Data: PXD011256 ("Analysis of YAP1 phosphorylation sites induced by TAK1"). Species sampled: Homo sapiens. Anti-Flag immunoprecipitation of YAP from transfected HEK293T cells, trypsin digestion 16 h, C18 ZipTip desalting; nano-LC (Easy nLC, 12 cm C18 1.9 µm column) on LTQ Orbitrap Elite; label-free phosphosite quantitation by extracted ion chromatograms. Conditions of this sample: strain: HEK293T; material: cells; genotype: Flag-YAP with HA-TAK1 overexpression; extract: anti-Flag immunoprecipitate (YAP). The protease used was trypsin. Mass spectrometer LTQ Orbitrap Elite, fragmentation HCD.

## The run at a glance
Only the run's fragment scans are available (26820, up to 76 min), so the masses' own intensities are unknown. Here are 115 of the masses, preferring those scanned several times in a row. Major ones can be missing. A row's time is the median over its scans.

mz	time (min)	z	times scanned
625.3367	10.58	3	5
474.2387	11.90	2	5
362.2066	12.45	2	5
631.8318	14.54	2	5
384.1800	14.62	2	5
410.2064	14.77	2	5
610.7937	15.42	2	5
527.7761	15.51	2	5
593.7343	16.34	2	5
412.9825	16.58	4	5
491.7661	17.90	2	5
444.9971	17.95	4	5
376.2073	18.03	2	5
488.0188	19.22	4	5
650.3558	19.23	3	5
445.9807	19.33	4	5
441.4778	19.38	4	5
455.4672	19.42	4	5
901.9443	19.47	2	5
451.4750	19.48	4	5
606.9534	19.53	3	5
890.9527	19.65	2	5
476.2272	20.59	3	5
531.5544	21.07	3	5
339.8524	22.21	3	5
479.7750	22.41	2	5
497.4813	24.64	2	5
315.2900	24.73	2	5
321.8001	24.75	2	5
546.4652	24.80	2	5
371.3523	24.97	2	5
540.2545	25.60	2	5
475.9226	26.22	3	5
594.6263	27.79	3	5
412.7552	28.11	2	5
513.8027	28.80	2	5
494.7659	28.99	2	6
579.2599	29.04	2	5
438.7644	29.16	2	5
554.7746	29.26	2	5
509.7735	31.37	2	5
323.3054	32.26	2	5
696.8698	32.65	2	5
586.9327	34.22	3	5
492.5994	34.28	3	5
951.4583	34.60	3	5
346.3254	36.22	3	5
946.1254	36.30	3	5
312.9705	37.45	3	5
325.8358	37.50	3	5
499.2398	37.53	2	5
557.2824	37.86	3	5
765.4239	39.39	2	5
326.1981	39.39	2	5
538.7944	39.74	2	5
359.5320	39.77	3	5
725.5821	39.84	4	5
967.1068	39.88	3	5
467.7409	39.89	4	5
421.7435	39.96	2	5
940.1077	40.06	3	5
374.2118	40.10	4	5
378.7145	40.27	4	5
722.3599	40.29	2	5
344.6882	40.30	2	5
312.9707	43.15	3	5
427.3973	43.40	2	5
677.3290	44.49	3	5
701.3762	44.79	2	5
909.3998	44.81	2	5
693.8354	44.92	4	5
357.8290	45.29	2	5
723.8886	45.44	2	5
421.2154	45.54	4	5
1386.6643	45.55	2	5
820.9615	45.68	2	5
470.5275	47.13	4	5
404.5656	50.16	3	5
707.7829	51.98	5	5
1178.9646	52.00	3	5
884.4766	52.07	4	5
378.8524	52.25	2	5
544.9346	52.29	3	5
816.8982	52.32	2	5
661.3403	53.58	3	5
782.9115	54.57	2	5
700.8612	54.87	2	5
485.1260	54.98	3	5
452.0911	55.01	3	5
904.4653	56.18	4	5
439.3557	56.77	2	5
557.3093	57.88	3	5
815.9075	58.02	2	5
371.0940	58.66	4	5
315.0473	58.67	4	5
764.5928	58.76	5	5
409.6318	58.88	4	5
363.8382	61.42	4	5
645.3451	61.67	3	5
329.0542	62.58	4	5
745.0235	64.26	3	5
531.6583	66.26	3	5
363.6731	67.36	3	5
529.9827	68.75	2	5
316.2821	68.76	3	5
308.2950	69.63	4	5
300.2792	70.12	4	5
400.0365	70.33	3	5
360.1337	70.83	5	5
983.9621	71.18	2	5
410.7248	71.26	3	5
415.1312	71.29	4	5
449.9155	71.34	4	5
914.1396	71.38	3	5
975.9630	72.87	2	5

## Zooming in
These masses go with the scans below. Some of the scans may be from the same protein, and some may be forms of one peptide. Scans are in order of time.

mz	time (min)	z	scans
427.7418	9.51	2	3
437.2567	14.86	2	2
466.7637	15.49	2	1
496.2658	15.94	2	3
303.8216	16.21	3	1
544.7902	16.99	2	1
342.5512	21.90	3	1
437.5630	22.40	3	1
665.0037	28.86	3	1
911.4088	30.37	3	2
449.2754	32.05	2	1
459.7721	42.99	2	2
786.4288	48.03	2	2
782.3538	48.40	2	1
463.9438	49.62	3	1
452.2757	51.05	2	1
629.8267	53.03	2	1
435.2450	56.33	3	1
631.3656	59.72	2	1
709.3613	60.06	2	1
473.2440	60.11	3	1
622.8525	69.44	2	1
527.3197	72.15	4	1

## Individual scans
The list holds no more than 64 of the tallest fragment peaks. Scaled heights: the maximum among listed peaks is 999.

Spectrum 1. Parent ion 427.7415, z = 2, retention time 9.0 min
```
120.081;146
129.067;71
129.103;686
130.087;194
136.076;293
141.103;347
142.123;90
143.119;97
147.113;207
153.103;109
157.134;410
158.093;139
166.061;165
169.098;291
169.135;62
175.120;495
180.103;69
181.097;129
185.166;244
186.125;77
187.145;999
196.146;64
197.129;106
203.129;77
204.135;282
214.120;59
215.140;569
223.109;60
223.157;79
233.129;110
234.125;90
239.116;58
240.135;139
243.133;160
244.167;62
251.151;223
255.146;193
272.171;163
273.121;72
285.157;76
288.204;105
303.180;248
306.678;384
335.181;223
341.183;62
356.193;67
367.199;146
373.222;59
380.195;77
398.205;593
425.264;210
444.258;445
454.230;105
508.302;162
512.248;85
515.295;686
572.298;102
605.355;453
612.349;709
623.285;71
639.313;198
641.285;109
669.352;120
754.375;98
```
Leading candidate: LEPAATPR (99%)
Protein: Zinc finger protein 446 (ZNF446, Q9NWS9)
Fragment ions:
ion	m/z
y1-NH3	158.093
y1	175.120
y4-NH3^2+	214.120
a2	215.140
internal PAA	240.135
b2	243.133
y2-NH3	255.146
y2	272.171
y6^2+	306.678
internal PAAT	341.183
y3-NH3	356.193
y3	373.222
y4	444.258
y5	515.295
y6	612.349

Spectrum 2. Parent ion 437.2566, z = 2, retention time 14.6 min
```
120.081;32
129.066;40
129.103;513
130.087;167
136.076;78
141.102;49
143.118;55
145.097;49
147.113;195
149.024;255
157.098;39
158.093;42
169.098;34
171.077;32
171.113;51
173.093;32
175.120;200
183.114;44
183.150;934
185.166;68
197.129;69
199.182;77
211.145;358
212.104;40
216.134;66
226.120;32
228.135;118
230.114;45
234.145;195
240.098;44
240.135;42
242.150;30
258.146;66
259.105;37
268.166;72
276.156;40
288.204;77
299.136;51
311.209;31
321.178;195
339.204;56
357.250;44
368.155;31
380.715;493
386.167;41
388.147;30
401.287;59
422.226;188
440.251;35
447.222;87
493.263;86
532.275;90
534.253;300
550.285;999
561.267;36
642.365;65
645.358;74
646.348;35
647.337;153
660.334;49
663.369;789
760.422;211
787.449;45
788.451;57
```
Leading candidate: LPLGATSSK (99%)
Protein: Single-strand DNA endonuclease ASTE1 (ASTE1, Q2TB18)
Fragment ions:
ion	m/z
internal GA	129.066
y1-H2O	129.103
y1-NH3	130.087
internal LG-CO	143.118
internal AT-CO	145.097
y1	147.113
internal LG	171.113
internal AT	173.093
a2	183.150
b2	211.145
internal GAT-H2O	212.104
y2-H2O	216.134
internal GAT	230.114
y2	234.145
internal LGA	242.150
internal PLG	268.166
y3	321.178
internal PLGA	339.204
y8^2+	380.715
y4	422.226
internal PLGAT	440.251
y5	493.263
y6-H2O	532.275
y6	550.285
y7-H2O	645.358
y7-NH3	646.348
y7	663.369
y8	760.422

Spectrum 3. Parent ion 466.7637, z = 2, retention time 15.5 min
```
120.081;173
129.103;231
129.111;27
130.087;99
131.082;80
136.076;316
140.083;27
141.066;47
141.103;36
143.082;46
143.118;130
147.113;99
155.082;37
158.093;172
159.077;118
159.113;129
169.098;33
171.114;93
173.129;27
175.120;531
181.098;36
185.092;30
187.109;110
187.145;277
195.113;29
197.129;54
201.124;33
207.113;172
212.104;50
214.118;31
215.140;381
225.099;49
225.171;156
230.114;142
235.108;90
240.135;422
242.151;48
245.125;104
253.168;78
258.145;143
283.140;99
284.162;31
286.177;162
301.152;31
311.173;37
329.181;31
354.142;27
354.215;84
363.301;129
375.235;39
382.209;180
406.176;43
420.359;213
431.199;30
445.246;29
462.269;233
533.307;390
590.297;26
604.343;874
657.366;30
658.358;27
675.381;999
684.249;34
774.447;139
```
Leading candidate: SAVFKAAAAP (90%)
Protein: Male-specific lethal 1 homolog (MSL1, Q68DK7)
Fragment ions:
ion	m/z
imm(F)	120.081
a2	131.082
b2-H2O	141.066
internal AA	143.082
internal AV-CO	143.118
b2	159.077
y2-H2O	169.098
internal AV	171.114
y2	187.109
internal AAA	214.118
b3-H2O	240.135
b3	258.145
y4-H2O	311.173
y4	329.181
internal VFK	375.235
b5	533.307
b6	604.343
b7-H2O	657.366
b7-NH3	658.358
b7	675.381
y8	774.447

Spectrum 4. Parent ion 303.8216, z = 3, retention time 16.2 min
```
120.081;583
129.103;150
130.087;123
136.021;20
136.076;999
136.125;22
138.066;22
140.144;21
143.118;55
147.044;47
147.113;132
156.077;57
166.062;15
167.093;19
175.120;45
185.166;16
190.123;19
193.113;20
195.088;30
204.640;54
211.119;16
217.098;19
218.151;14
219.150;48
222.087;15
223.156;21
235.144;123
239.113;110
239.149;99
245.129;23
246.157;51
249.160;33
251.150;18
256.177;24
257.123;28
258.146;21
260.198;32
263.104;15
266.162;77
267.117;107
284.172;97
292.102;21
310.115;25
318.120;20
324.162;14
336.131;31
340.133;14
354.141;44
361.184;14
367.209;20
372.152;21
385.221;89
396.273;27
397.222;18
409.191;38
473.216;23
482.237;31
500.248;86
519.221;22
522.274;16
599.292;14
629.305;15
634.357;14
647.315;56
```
Leading candidate: YVFDTHK (99%)
Protein: Selenocysteine-specific elongation factor (EEFSEC, P57772)
Fragment ions:
ion	m/z
imm(F)	120.081
y1-H2O	129.103
y1-NH3	130.087
imm(Y)	136.076
y1	147.113
y3^2+	193.113
internal TH-CO	211.119
a2	235.144
internal TH	239.113
b2-H2O	245.129
internal FD	263.104
y2-H2O	266.162
y2	284.172
y5^2+	324.162
internal DTH-H2O	336.131
internal DTH	354.141
y3-H2O	367.209
y3	385.221
y4-H2O	482.237
y4	500.248
y5-H2O	629.305
y5	647.315

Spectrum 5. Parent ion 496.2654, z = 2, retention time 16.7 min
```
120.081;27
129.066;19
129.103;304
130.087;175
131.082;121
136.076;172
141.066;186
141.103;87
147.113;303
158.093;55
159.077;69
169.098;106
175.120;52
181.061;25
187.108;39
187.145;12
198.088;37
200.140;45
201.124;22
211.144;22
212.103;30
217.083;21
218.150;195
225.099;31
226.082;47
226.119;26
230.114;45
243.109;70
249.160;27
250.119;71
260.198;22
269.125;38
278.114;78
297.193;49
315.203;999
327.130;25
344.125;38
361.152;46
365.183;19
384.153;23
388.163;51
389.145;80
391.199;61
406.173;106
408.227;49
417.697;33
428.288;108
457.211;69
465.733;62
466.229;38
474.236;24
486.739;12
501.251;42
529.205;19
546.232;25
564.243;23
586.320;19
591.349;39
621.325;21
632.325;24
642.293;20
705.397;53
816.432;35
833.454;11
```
Leading candidate: GTQNYIPAK (99%)
Protein: Single-strand DNA endonuclease ASTE1 (ASTE1, Q2TB18)
Fragment ions:
ion	m/z
y1-H2O	129.103
y1-NH3	130.087
a2	131.082
imm(Y)	136.076
b2-H2O	141.066
internal PA-CO	141.103
y1	147.113
b2	159.077
internal PA	169.098
y2-H2O	200.140
y2-NH3	201.124
internal IP	211.144
internal TQ-H2O	212.103
y2	218.150
internal TQ	230.114
internal QN	243.109
internal NY-CO	250.119
b3-H2O	269.125
internal NY	278.114
y3-H2O	297.193
y3	315.203
b4-NH3	384.153
internal NYI	391.199
internal QNY	406.173
y4	428.288
b5-H2O	546.232
b5	564.243
y5	591.349
y6	705.397
y7-NH3	816.432
y7	833.454

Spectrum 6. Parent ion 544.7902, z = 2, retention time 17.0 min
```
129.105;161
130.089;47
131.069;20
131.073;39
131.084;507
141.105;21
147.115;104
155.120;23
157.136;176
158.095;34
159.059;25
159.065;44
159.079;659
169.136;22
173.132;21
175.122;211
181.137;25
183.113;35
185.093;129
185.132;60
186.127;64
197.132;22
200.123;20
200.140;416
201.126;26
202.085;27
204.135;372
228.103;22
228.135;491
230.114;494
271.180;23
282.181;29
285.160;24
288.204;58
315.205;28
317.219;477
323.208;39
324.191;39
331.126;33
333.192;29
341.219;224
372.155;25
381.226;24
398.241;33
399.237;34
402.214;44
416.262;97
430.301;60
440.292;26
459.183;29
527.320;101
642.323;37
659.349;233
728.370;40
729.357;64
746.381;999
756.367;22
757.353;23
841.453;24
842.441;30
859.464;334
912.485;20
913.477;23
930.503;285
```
Leading candidate: QTLSGGELQR (95%)
Protein: ATP-binding cassette sub-family E member 1 (ABCE1, P61221)
Fragment ions:
ion	m/z
y1-NH3	158.095
y1	175.122
b2	230.114
a3	315.205
internal SGGE	331.126
y3-NH3	399.237
y3	416.262
y6-NH3	642.323
y6	659.349
y7-H2O	728.370
y7-NH3	729.357
y7	746.381
y8-H2O	841.453
y8-NH3	842.441
y8	859.464

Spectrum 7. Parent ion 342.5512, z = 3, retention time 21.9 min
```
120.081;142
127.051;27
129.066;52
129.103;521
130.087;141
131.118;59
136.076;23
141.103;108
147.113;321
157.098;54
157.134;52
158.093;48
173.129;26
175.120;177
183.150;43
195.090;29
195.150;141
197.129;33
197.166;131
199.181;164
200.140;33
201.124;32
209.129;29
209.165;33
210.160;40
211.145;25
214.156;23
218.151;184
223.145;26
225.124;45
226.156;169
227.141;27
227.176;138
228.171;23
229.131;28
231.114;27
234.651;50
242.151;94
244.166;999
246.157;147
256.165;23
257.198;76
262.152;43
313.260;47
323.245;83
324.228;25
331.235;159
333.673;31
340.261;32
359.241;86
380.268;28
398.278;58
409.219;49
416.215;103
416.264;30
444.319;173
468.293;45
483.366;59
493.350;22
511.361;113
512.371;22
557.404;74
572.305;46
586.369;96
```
Leading candidate: KVLLGVGDPK (99%)
Protein: Nucleolar protein 56 (NOP56, O00567)
Fragment ions:
ion	m/z
y1-H2O	129.103
y1-NH3	130.087
y1	147.113
b2-H2O	210.160
b2-NH3	211.145
y2-H2O	226.156
y2-NH3	227.141
b2	228.171
y2	244.166
a3	313.260
b3-H2O	323.245
b3-NH3	324.228
y4	416.215
a5	483.366
b5-H2O	493.350
b5	511.361
y6	572.305

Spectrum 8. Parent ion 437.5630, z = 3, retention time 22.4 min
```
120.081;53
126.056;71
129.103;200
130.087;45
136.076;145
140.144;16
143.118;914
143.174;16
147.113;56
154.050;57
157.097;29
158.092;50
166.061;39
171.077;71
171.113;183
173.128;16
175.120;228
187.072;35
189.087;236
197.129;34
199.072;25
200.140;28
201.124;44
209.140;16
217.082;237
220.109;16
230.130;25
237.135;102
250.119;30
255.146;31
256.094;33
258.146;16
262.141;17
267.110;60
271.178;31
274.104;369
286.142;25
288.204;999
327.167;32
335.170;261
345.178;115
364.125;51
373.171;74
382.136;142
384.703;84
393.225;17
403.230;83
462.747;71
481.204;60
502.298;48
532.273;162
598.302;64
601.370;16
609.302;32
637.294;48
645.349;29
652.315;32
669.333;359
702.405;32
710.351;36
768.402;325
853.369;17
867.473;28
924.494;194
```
Leading candidate: AVSEGVVHEDLR (99%)
Protein: Nucleolar protein 56 (NOP56, O00567)
Fragment ions:
ion	m/z
internal GV-CO	129.103
a2	143.118
internal GV	157.097
y1-NH3	158.092
b2	171.113
y1	175.120
internal EG	187.072
internal SE-CO	189.087
internal SE-H2O	199.072
internal VH-CO	209.140
internal SE	217.082
internal VH	237.135
internal SEG-H2O	256.094
b3	258.146
internal HE	267.110
y2-NH3	271.178
internal SEG	274.104
internal EGV	286.142
y2	288.204
y5^2+	335.170
internal HED-H2O	364.125
internal VSEG	373.171
internal HED	382.136
y6^2+	384.703
internal GVVH	393.225
y3	403.230
y8^2+	462.747
internal VHED	481.204
y4	532.273
y5-NH3	652.315
y5	669.333
y6	768.402
y7	867.473
y8	924.494

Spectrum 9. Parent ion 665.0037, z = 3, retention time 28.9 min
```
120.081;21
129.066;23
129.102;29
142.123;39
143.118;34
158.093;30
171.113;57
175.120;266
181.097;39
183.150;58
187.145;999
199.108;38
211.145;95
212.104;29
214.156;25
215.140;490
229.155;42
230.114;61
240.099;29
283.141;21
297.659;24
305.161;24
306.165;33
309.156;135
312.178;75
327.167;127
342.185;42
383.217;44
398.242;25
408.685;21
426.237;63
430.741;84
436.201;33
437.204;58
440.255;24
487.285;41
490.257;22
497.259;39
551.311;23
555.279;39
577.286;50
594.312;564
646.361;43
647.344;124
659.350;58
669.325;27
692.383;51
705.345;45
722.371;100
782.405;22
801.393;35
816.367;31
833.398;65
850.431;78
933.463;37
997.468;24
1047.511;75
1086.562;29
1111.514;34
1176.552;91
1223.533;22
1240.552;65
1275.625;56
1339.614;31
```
Leading candidate: TILPTQVENM[Oxidation]QQPNAHR (99%)
Protein: Single-strand DNA endonuclease ASTE1 (ASTE1, Q2TB18)
Fragment ions:
ion	m/z
y1-NH3	158.093
internal PT-CO	171.113
y1	175.120
internal PT-H2O	181.097
internal LP-CO	183.150
a2	187.145
internal PT	199.108
internal LP	211.145
internal PN	212.104
b2	215.140
internal TQ	230.114
internal PNA	283.141
y5^2+	297.659
internal PTQ-H2O	309.156
y2	312.178
internal PTQ	327.167
y3	383.217
internal PTQV	426.237
y4	497.259
internal PTQVE	555.279
y5-NH3	577.286
y5	594.312
internal PTQVEN	669.325
y6-NH3	705.345
y6	722.371
y14-CH4SO^2+	801.393
y14^2+	833.398
y7	850.431
y8-CH4SO	933.463
y8	997.468
y9-CH4SO	1047.511
y9	1111.514
y10-CH4SO	1176.552
y10-NH3	1223.533
y10	1240.552
y11-CH4SO	1275.625
y11	1339.614

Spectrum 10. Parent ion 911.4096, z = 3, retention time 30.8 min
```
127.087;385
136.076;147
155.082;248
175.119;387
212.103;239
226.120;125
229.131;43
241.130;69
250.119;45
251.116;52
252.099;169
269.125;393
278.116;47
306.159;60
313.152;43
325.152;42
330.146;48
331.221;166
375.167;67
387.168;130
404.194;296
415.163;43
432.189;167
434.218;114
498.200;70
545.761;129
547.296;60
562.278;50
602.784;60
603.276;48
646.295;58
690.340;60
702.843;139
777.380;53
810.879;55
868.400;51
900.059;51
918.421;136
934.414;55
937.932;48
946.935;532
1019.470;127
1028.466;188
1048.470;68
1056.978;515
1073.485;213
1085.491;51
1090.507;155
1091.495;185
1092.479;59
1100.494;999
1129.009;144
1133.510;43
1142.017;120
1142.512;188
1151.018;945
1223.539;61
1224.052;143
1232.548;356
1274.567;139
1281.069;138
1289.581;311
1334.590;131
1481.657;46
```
Leading candidate: not identified
Some peaks fit a peptide that may have been co-isolated: ISQSAPVKQPPPLAPQSPQGGVM[Oxidation]GGSNSNQQQQMR [z=4] - y1 175.119, y2 306.159, y3 434.218, y4 562.278, y5 690.340, y8 1019.470, y9 1133.510, y12 1334.590

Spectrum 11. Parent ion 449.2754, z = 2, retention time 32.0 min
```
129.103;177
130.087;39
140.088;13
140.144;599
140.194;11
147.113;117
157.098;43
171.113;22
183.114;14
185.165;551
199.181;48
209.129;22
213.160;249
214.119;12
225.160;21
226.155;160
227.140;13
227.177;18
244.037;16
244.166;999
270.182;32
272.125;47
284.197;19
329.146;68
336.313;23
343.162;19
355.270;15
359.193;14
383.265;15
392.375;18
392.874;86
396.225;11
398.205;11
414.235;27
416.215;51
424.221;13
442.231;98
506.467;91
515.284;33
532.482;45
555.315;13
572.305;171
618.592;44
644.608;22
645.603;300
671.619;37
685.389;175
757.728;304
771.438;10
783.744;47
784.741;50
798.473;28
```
Compared with scan 7, the neutral mass is about 128.10 Da lighter. Shared peaks include scan 7's y1, y2, y4 and y6. Moved by the same mass: that scan's b5 to 383.265 (b4 here).
Leading candidate: VLLGVGDPK (99%)
Protein: Nucleolar protein 56 (NOP56, O00567)
Fragment ions:
ion	m/z
y1-H2O	129.103
y1-NH3	130.087
y1	147.113
internal GV	157.098
internal LG	171.113
a2	185.165
internal LL-CO	199.181
b2	213.160
internal GVG	214.119
y2-H2O	226.155
y2-NH3	227.140
internal LL	227.177
y2	244.166
internal LGV	270.182
internal VGD	272.125
internal LLG	284.197
internal GVGD	329.146
a4	355.270
y3	359.193
b4	383.265
y4-H2O	398.205
y4	416.215
y5	515.284
y6	572.305
y7	685.389
y8	798.473

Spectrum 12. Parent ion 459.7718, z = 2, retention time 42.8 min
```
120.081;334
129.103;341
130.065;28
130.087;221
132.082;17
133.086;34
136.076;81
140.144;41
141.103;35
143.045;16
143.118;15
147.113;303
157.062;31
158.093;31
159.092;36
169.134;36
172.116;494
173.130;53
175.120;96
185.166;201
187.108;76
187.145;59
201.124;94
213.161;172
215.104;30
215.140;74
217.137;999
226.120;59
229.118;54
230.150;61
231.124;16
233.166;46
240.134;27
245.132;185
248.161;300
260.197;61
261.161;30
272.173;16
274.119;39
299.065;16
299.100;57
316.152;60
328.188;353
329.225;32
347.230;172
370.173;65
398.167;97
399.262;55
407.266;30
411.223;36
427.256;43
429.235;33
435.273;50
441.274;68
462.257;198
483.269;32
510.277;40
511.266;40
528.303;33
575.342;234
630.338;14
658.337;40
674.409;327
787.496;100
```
Leading candidate: MLVIDVTK (99%)
Protein: Selenocysteine-specific elongation factor (EEFSEC, P57772)
Fragment ions:
ion	m/z
y1-H2O	129.103
y1-NH3	130.087
y1	147.113
internal VT-CO	173.130
internal LV-CO	185.166
internal DV-CO	187.108
internal VT	201.124
internal LV	213.161
internal DV	215.104
a2	217.137
internal ID	229.118
y2-H2O	230.150
b2	245.132
y2	248.161
internal DVT	316.152
internal VID	328.188
y3	347.230
internal VIDV	427.256
internal IDVT	429.235
internal LVID	441.274
y4	462.257
y5	575.342
y6	674.409
y7	787.496

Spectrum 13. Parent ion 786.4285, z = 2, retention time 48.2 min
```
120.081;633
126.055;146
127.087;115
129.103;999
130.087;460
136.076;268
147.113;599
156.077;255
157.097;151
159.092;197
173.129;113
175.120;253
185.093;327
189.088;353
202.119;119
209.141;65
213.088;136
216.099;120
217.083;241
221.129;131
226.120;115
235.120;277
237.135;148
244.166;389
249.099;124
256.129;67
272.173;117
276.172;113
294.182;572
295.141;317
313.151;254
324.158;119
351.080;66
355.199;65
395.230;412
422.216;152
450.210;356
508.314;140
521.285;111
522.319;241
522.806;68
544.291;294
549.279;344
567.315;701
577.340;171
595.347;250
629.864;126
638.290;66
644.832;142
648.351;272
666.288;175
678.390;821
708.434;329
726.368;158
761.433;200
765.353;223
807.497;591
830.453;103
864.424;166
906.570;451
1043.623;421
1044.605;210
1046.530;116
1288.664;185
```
Leading candidate: SEPSQHVVLSLTFK (99%)
Protein: Selenocysteine-specific elongation factor (EEFSEC, P57772)
Fragment ions:
ion	m/z
imm(F)	120.081
y1-H2O	129.103
y1-NH3	130.087
y1	147.113
internal PS-CO	157.097
internal PS	185.093
a2	189.088
internal HV-CO	209.141
internal SQ	216.099
b2	217.083
internal HV	237.135
y2-H2O	276.172
y2	294.182
internal PSQ-H2O	295.141
internal PSQ	313.151
y3	395.230
internal PSQH	450.210
y4	508.314
y9^2+	522.319
internal PSQHV	549.279
y5-H2O	577.340
y5	595.347
y11^2+	629.864
a6	638.290
internal PSQHVV	648.351
b6	666.288
y12^2+	678.390
y6	708.434
b7	765.353
y7	807.497
b8	864.424
y8	906.570
y9	1043.623
b10-H2O	1046.530

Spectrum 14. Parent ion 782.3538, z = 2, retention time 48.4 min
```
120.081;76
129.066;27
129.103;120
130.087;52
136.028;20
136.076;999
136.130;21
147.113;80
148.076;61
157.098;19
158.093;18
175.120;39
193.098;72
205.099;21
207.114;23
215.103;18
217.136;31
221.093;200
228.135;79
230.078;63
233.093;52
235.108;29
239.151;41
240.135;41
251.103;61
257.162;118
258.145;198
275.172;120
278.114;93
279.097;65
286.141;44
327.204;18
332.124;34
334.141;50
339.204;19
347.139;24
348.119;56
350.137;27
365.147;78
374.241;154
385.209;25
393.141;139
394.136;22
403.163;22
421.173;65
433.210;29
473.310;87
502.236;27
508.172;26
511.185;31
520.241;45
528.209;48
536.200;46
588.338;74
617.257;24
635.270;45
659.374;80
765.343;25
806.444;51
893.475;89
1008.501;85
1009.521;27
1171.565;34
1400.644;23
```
Leading candidate: YGGDYDSFADVVQK (99%)
Protein: Single-strand DNA endonuclease ASTE1 (ASTE1, Q2TB18)
Fragment ions:
ion	m/z
imm(F)	120.081
y1-H2O	129.103
y1-NH3	130.087
imm(Y)	136.076
y1	147.113
a2	193.098
internal SF-CO	207.114
internal DV	215.103
b2	221.093
internal VQ	228.135
internal GGD	230.078
internal SF	235.108
internal DY-CO	251.103
y2-H2O	257.162
y2-NH3	258.145
y2	275.172
b3	278.114
internal DY	279.097
internal ADV	286.141
internal VVQ	327.204
internal DSF-H2O	332.124
internal FAD	334.141
internal DSF	350.137
a4	365.147
y3	374.241
internal ADVV	385.209
b4	393.141
internal DSFA	421.173
internal FADV	433.210
y4	473.310
y5	588.338
y6	659.374
y7	806.444
y8	893.475
y9	1008.501
y10	1171.565
y13	1400.644

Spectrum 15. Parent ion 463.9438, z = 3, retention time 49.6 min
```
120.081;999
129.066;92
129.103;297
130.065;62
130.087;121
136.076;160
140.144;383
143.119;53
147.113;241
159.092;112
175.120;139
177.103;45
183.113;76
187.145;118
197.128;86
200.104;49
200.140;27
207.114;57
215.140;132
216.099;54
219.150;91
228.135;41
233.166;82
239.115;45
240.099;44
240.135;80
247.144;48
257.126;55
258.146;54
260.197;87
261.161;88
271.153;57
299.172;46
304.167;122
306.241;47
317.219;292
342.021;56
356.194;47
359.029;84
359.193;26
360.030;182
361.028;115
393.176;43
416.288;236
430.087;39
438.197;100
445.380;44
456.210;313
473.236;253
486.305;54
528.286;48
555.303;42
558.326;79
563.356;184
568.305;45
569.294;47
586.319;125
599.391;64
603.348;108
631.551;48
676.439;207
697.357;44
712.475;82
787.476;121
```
Leading candidate: KETNIQLFVGLK (99%)
Protein: Selenocysteine-specific elongation factor (EEFSEC, P57772)
Fragment ions:
ion	m/z
imm(F)	120.081
y1-H2O	129.103
y1-NH3	130.087
y1	147.113
internal NI-CO	200.140
internal TN	216.099
internal FV-CO	219.150
internal NI	228.135
internal LF-CO	233.166
b2-H2O	240.135
internal FV	247.144
b2	258.146
y2	260.197
internal LF	261.161
internal FVG	304.167
y3	317.219
internal NIQ	356.194
b3	359.193
y4	416.288
b4-NH3	456.210
b4	473.236
y10-NH3^2+	558.326
y5	563.356
b5-H2O	568.305
b5-NH3	569.294
b5	586.319
y6	676.439
b6-NH3	697.357
y7-NH3	787.476

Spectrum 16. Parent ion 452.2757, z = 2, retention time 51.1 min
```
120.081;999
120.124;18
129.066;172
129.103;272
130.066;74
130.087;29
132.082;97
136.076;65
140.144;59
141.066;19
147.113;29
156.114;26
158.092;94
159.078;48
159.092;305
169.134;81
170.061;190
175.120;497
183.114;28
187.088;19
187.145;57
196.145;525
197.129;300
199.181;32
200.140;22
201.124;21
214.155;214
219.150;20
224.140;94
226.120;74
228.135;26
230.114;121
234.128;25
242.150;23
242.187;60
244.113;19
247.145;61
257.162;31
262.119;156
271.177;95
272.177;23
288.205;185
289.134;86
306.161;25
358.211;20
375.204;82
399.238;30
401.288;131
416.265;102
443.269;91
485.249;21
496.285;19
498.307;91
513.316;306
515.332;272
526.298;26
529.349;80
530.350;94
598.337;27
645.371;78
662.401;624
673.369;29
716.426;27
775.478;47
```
Leading candidate: QIFNLIR (50%); QLFNIIR (50%)
Protein: Leucine-rich repeat transmembrane protein CCDC168 (CCDC168, Q8NDH2) (or a close relative)
Fragment ions, taking the likeliest candidate:
ion	m/z
imm(F)	120.081
y1-NH3	158.092
y1	175.120
internal NL-CO	200.140
a2	214.155
b2-H2O	224.140
internal NL	228.135
b2	242.150
internal FN	262.119
y2-NH3	271.177
y2	288.205
internal IFN	375.204
y3	401.288
prec-H2O^2+	443.269
b4-H2O	485.249
y4-NH3	498.307
y4	515.332
b5-H2O	598.337
y5-NH3	645.371
y5	662.401
y6	775.478

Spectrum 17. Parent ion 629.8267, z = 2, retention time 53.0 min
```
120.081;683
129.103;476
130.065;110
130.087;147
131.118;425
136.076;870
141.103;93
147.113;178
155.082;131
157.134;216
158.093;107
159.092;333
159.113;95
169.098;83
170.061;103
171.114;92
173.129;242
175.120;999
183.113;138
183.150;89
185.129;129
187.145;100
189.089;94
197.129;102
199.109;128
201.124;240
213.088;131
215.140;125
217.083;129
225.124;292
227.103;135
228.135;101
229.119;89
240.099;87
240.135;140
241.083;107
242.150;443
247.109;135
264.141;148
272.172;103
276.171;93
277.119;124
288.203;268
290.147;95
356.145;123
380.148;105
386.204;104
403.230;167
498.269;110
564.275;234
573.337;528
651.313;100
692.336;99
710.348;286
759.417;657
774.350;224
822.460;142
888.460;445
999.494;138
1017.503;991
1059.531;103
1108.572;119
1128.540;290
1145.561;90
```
Leading candidate: IQEEWGLLDR (99%)
Protein: Zinc finger protein 446 (ZNF446, Q9NWS9)
Fragment ions:
ion	m/z
y1-NH3	158.093
imm(W)	159.092
internal GL	171.114
y1	175.120
internal LD-CO	201.124
b2-NH3	225.124
internal LD	229.119
b2	242.150
y2	290.147
y3-NH3	386.204
y3	403.230
y9-H2O^2+	564.275
y5	573.337
y6	759.417
y7	888.460
y8-H2O	999.494
y8	1017.503
y9-NH3	1128.540
y9	1145.561

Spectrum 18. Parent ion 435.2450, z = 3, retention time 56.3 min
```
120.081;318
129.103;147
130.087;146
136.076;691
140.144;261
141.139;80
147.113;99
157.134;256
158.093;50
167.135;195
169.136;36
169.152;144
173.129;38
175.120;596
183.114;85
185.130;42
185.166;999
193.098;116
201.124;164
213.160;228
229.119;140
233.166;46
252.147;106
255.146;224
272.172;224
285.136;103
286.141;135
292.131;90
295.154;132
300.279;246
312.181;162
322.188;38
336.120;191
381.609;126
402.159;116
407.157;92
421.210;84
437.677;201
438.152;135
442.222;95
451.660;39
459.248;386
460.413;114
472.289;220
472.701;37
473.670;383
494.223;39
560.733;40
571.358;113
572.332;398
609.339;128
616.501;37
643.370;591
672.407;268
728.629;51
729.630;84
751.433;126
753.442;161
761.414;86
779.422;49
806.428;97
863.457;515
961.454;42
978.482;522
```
Leading candidate: IVIDGYALFHR (99%)
Protein: Single-strand DNA endonuclease ASTE1 (ASTE1, Q2TB18)
Fragment ions:
ion	m/z
imm(F)	120.081
imm(Y)	136.076
internal AL-CO	157.134
y1-NH3	158.093
y1	175.120
internal AL	185.130
a2	185.166
internal ID-CO	201.124
b2	213.160
internal ID	229.119
internal FH	285.136
internal IDG	286.141
internal GYA	292.131
y2-NH3	295.154
y2	312.181
y5^2+	322.188
internal DGY	336.120
internal DGYA	407.157
y3-NH3	442.222
y3	459.248
y4	572.332
y5	643.370
y6	806.428
y7	863.457
y8-NH3	961.454
y8	978.482

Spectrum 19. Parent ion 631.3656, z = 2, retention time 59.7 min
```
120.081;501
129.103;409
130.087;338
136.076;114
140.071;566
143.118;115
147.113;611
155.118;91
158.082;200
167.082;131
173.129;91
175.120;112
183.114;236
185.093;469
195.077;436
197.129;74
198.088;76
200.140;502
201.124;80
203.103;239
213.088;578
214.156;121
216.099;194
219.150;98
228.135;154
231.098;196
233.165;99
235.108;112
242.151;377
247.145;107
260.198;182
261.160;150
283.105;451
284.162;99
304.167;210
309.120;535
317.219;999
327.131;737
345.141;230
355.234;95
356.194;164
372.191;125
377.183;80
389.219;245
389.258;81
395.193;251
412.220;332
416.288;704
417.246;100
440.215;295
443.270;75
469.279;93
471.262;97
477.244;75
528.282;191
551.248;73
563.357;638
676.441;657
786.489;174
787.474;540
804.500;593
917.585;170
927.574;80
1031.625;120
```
Against scan 15, this peptide measures about 128.09 Da lighter. Shared peaks include scan 15's y1, y2, y3, y4, y5 and y6. Shifted by that mass: scan 15's b3 to 231.098 (b2 here), b4 to 345.141 (b3 here).
Leading candidate: ETNIQLFVGLK (99%)
Protein: Selenocysteine-specific elongation factor (EEFSEC, P57772)
Fragment ions:
ion	m/z
imm(F)	120.081
y1-H2O	129.103
y1-NH3	130.087
y1	147.113
internal TN-H2O	198.088
internal NI-CO	200.140
a2	203.103
b2-H2O	213.088
internal IQ-CO	214.156
internal TN	216.099
internal FV-CO	219.150
internal NI	228.135
b2	231.098
internal LF-CO	233.165
internal IQ	242.151
internal FV	247.145
y2	260.198
internal LF	261.160
internal FVG	304.167
y3	317.219
b3-H2O	327.131
b3	345.141
internal IQL	355.234
internal NIQ	356.194
internal QLF	389.219
y4	416.288
b4-H2O	440.215
internal NIQL	469.279
y5	563.357
y6	676.441
y7-NH3	787.474
y7	804.500
y8	917.585
y9	1031.625

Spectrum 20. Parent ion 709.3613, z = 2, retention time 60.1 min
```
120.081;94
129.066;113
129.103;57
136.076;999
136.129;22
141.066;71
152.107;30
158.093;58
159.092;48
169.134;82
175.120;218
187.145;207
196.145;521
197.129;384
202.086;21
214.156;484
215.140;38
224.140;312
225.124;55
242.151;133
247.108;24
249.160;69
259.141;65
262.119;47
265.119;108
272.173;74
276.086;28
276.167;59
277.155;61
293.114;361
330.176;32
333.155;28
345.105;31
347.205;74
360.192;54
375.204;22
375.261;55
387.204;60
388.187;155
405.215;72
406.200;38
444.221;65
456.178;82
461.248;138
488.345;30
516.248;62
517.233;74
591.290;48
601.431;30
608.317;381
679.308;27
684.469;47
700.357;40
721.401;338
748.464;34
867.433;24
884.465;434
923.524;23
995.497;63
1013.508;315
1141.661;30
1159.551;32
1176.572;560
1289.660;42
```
Leading candidate: QLYEYLFNATR (99%)
Protein: Single-strand DNA endonuclease ASTE1 (ASTE1, Q2TB18)
Fragment ions:
ion	m/z
imm(F)	120.081
imm(Y)	136.076
y1-NH3	158.093
y1	175.120
a2	214.156
b2-H2O	224.140
b2-NH3	225.124
b2	242.151
internal LY-CO	249.160
y2-NH3	259.141
internal FN	262.119
internal YE-CO	265.119
y2	276.167
internal LY	277.155
internal YE	293.114
y3-NH3	330.176
internal FNA	333.155
y3	347.205
internal LFN	375.204
b3-H2O	387.204
b3-NH3	388.187
b3	405.215
internal LYE	406.200
y4-NH3	444.221
internal YEY	456.178
y4	461.248
b4-H2O	516.248
b4-NH3	517.233
y5-NH3	591.290
y5	608.317
b5-H2O	679.308
prec-H2O^2+	700.357
y6	721.401
y7-NH3	867.433
y7	884.465
y8-H2O	995.497
y8	1013.508
y9-NH3	1159.551
y9	1176.572
y10	1289.660

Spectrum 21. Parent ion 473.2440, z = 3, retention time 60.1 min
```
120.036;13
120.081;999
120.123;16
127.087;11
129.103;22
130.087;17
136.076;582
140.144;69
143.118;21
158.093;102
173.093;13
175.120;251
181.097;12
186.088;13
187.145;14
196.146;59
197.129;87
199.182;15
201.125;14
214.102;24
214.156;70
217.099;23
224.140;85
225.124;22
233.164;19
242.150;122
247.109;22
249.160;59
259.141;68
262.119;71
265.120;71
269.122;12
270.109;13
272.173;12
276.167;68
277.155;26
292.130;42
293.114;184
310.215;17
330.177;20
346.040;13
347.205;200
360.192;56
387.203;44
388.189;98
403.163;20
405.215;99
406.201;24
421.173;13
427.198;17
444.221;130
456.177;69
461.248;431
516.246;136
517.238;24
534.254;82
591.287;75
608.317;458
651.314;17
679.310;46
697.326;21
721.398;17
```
Same neutral mass as scan 20, in a different charge state and at about the same time. Recurring here: that scan's b2, b3, y1, y2, y3, y4, y5 and y6.
Leading candidate: QLYEYLFNATR (99%)
Protein: Single-strand DNA endonuclease ASTE1 (ASTE1, Q2TB18)
Fragment ions:
ion	m/z
imm(F)	120.081
imm(Y)	136.076
y1-NH3	158.093
internal AT	173.093
y1	175.120
internal NA	186.088
a2	214.156
b2-H2O	224.140
b2-NH3	225.124
b2	242.150
internal LY-CO	249.160
y2-NH3	259.141
internal FN	262.119
internal YE-CO	265.120
y2	276.167
internal LY	277.155
internal YE	293.114
y3-NH3	330.177
y3	347.205
b3-H2O	387.203
b3-NH3	388.189
b3	405.215
internal LYE	406.201
y4-NH3	444.221
internal YEY	456.177
y4	461.248
b4-H2O	516.246
b4	534.254
y5-NH3	591.287
y5	608.317
b5-H2O	679.310
b5	697.326
y6	721.398

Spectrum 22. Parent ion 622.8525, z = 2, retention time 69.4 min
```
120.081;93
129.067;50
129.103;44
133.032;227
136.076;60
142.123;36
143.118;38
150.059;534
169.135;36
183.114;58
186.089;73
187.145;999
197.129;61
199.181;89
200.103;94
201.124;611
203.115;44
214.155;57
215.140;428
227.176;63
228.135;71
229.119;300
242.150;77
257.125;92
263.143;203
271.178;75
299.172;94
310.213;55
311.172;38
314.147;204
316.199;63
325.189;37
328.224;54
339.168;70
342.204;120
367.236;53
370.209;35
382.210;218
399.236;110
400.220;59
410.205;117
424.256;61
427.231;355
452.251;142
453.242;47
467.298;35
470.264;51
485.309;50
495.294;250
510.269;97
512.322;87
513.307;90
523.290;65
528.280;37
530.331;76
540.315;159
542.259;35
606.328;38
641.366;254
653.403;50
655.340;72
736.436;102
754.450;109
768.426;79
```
Leading candidate: TIIGGAQIIDLM (99%)
Protein: Selenocysteine-specific elongation factor (EEFSEC, P57772)
Fragment ions:
ion	m/z
y1	150.059
internal GGA	186.089
a2	187.145
b2-H2O	197.129
b2	215.140
internal IGG	228.135
internal GAQ	257.125
y2	263.143
internal IGGA	299.172
b3-H2O	310.213
internal GGAQ	314.147
b3	328.224
internal IID	342.204
b4-H2O	367.236
internal GAQI	370.209
b5-H2O	424.256
internal QIID	470.264
a6	485.309
b6-H2O	495.294
b6	513.307
b7	641.366
b8-H2O	736.436
b8	754.450

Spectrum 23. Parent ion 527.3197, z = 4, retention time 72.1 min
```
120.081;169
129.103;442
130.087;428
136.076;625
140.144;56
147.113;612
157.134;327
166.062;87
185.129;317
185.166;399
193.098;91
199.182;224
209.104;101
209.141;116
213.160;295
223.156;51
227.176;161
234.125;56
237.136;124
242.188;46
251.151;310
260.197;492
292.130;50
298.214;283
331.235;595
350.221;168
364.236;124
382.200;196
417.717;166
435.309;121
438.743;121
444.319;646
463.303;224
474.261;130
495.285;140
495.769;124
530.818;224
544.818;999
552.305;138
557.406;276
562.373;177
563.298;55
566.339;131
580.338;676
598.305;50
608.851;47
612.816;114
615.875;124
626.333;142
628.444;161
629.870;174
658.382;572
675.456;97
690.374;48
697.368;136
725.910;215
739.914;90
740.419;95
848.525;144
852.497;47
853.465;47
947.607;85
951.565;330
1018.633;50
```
Leading candidate: VLLHVLFEHAVGYALLALK (99%)
Protein: Nucleolar protein 56 (NOP56, O00567)
Fragment ions:
ion	m/z
imm(F)	120.081
y1-H2O	129.103
y1-NH3	130.087
imm(Y)	136.076
y1	147.113
internal AL-CO	157.134
internal AL	185.129
a2	185.166
internal LL-CO	199.182
internal HA	209.104
internal HV-CO	209.141
b2	213.160
internal LH-CO	223.156
internal LL	227.176
internal HV	237.136
y2-H2O	242.188
internal LH	251.151
y2	260.197
internal GYA	292.130
internal ALL	298.214
y3	331.235
internal LHV	350.221
internal LLH	364.236
a4	435.309
y4	444.319
b4	463.303
b9^2+	544.818
y5	557.406
b5	562.373
b10^2+	580.338
y6	628.444
b11^2+	629.870
b12^2+	658.382
b6	675.456
b13^2+	739.914
b13^2+ M+1	740.419
y8	848.525
b8	951.565
y10	1018.633

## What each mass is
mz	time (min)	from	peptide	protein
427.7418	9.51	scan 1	LEPAATPR	ZNF446
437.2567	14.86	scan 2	LPLGATSSK	ASTE1
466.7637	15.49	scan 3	SAVFKAAAAP	MSL1
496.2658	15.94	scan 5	GTQNYIPAK	ASTE1
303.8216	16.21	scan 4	YVFDTHK	EEFSEC
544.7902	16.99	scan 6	QTLSGGELQR	ABCE1
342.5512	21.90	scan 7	KVLLGVGDPK	NOP56
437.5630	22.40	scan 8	AVSEGVVHEDLR	NOP56
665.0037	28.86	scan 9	TILPTQVENM[Oxidation]QQPNAHR	ASTE1
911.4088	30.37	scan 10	unknown	-
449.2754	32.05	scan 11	VLLGVGDPK	NOP56
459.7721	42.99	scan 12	MLVIDVTK	EEFSEC
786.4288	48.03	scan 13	SEPSQHVVLSLTFK	EEFSEC
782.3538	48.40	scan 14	YGGDYDSFADVVQK	ASTE1
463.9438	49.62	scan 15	KETNIQLFVGLK	EEFSEC
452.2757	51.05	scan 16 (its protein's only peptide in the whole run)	QIFNLIR (I or L uncertain)	CCDC168 (or a close relative) (rests on one peptide)
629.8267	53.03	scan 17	IQEEWGLLDR	ZNF446
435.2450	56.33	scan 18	IVIDGYALFHR	ASTE1
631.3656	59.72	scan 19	ETNIQLFVGLK	EEFSEC
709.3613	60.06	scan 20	QLYEYLFNATR	ASTE1
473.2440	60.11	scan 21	QLYEYLFNATR	ASTE1
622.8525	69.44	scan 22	TIIGGAQIIDLM	EEFSEC
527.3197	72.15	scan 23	VLLHVLFEHAVGYALLALK	NOP56

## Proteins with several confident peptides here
- Scans 1 and 17: 2 peptides of Zinc finger protein 446 (ZNF446, Q9NWS9). These scans cover residues 208-217 and 322-329 of its 450 residues.
- Scans 2, 5, 9, 14, 18, 20 and 21: 6 peptides of Single-strand DNA endonuclease ASTE1 (ASTE1, Q2TB18). These scans cover residues 28-38, 49-62, 188-196, 241-249, 351-367 and 602-612 of its 679 residues.
- Scans 4, 12, 13, 15, 19 and 22: 6 peptides of Selenocysteine-specific elongation factor (EEFSEC, P57772). These scans cover residues 102-121, 496-507, 569-582 and 584-590 of its 596 residues.
- Scans 7, 8, 11 and 23: 4 peptides of Nucleolar protein 56 (NOP56, O00567). These scans cover residues 2-20, 66-77 and 90-99 of its 594 residues.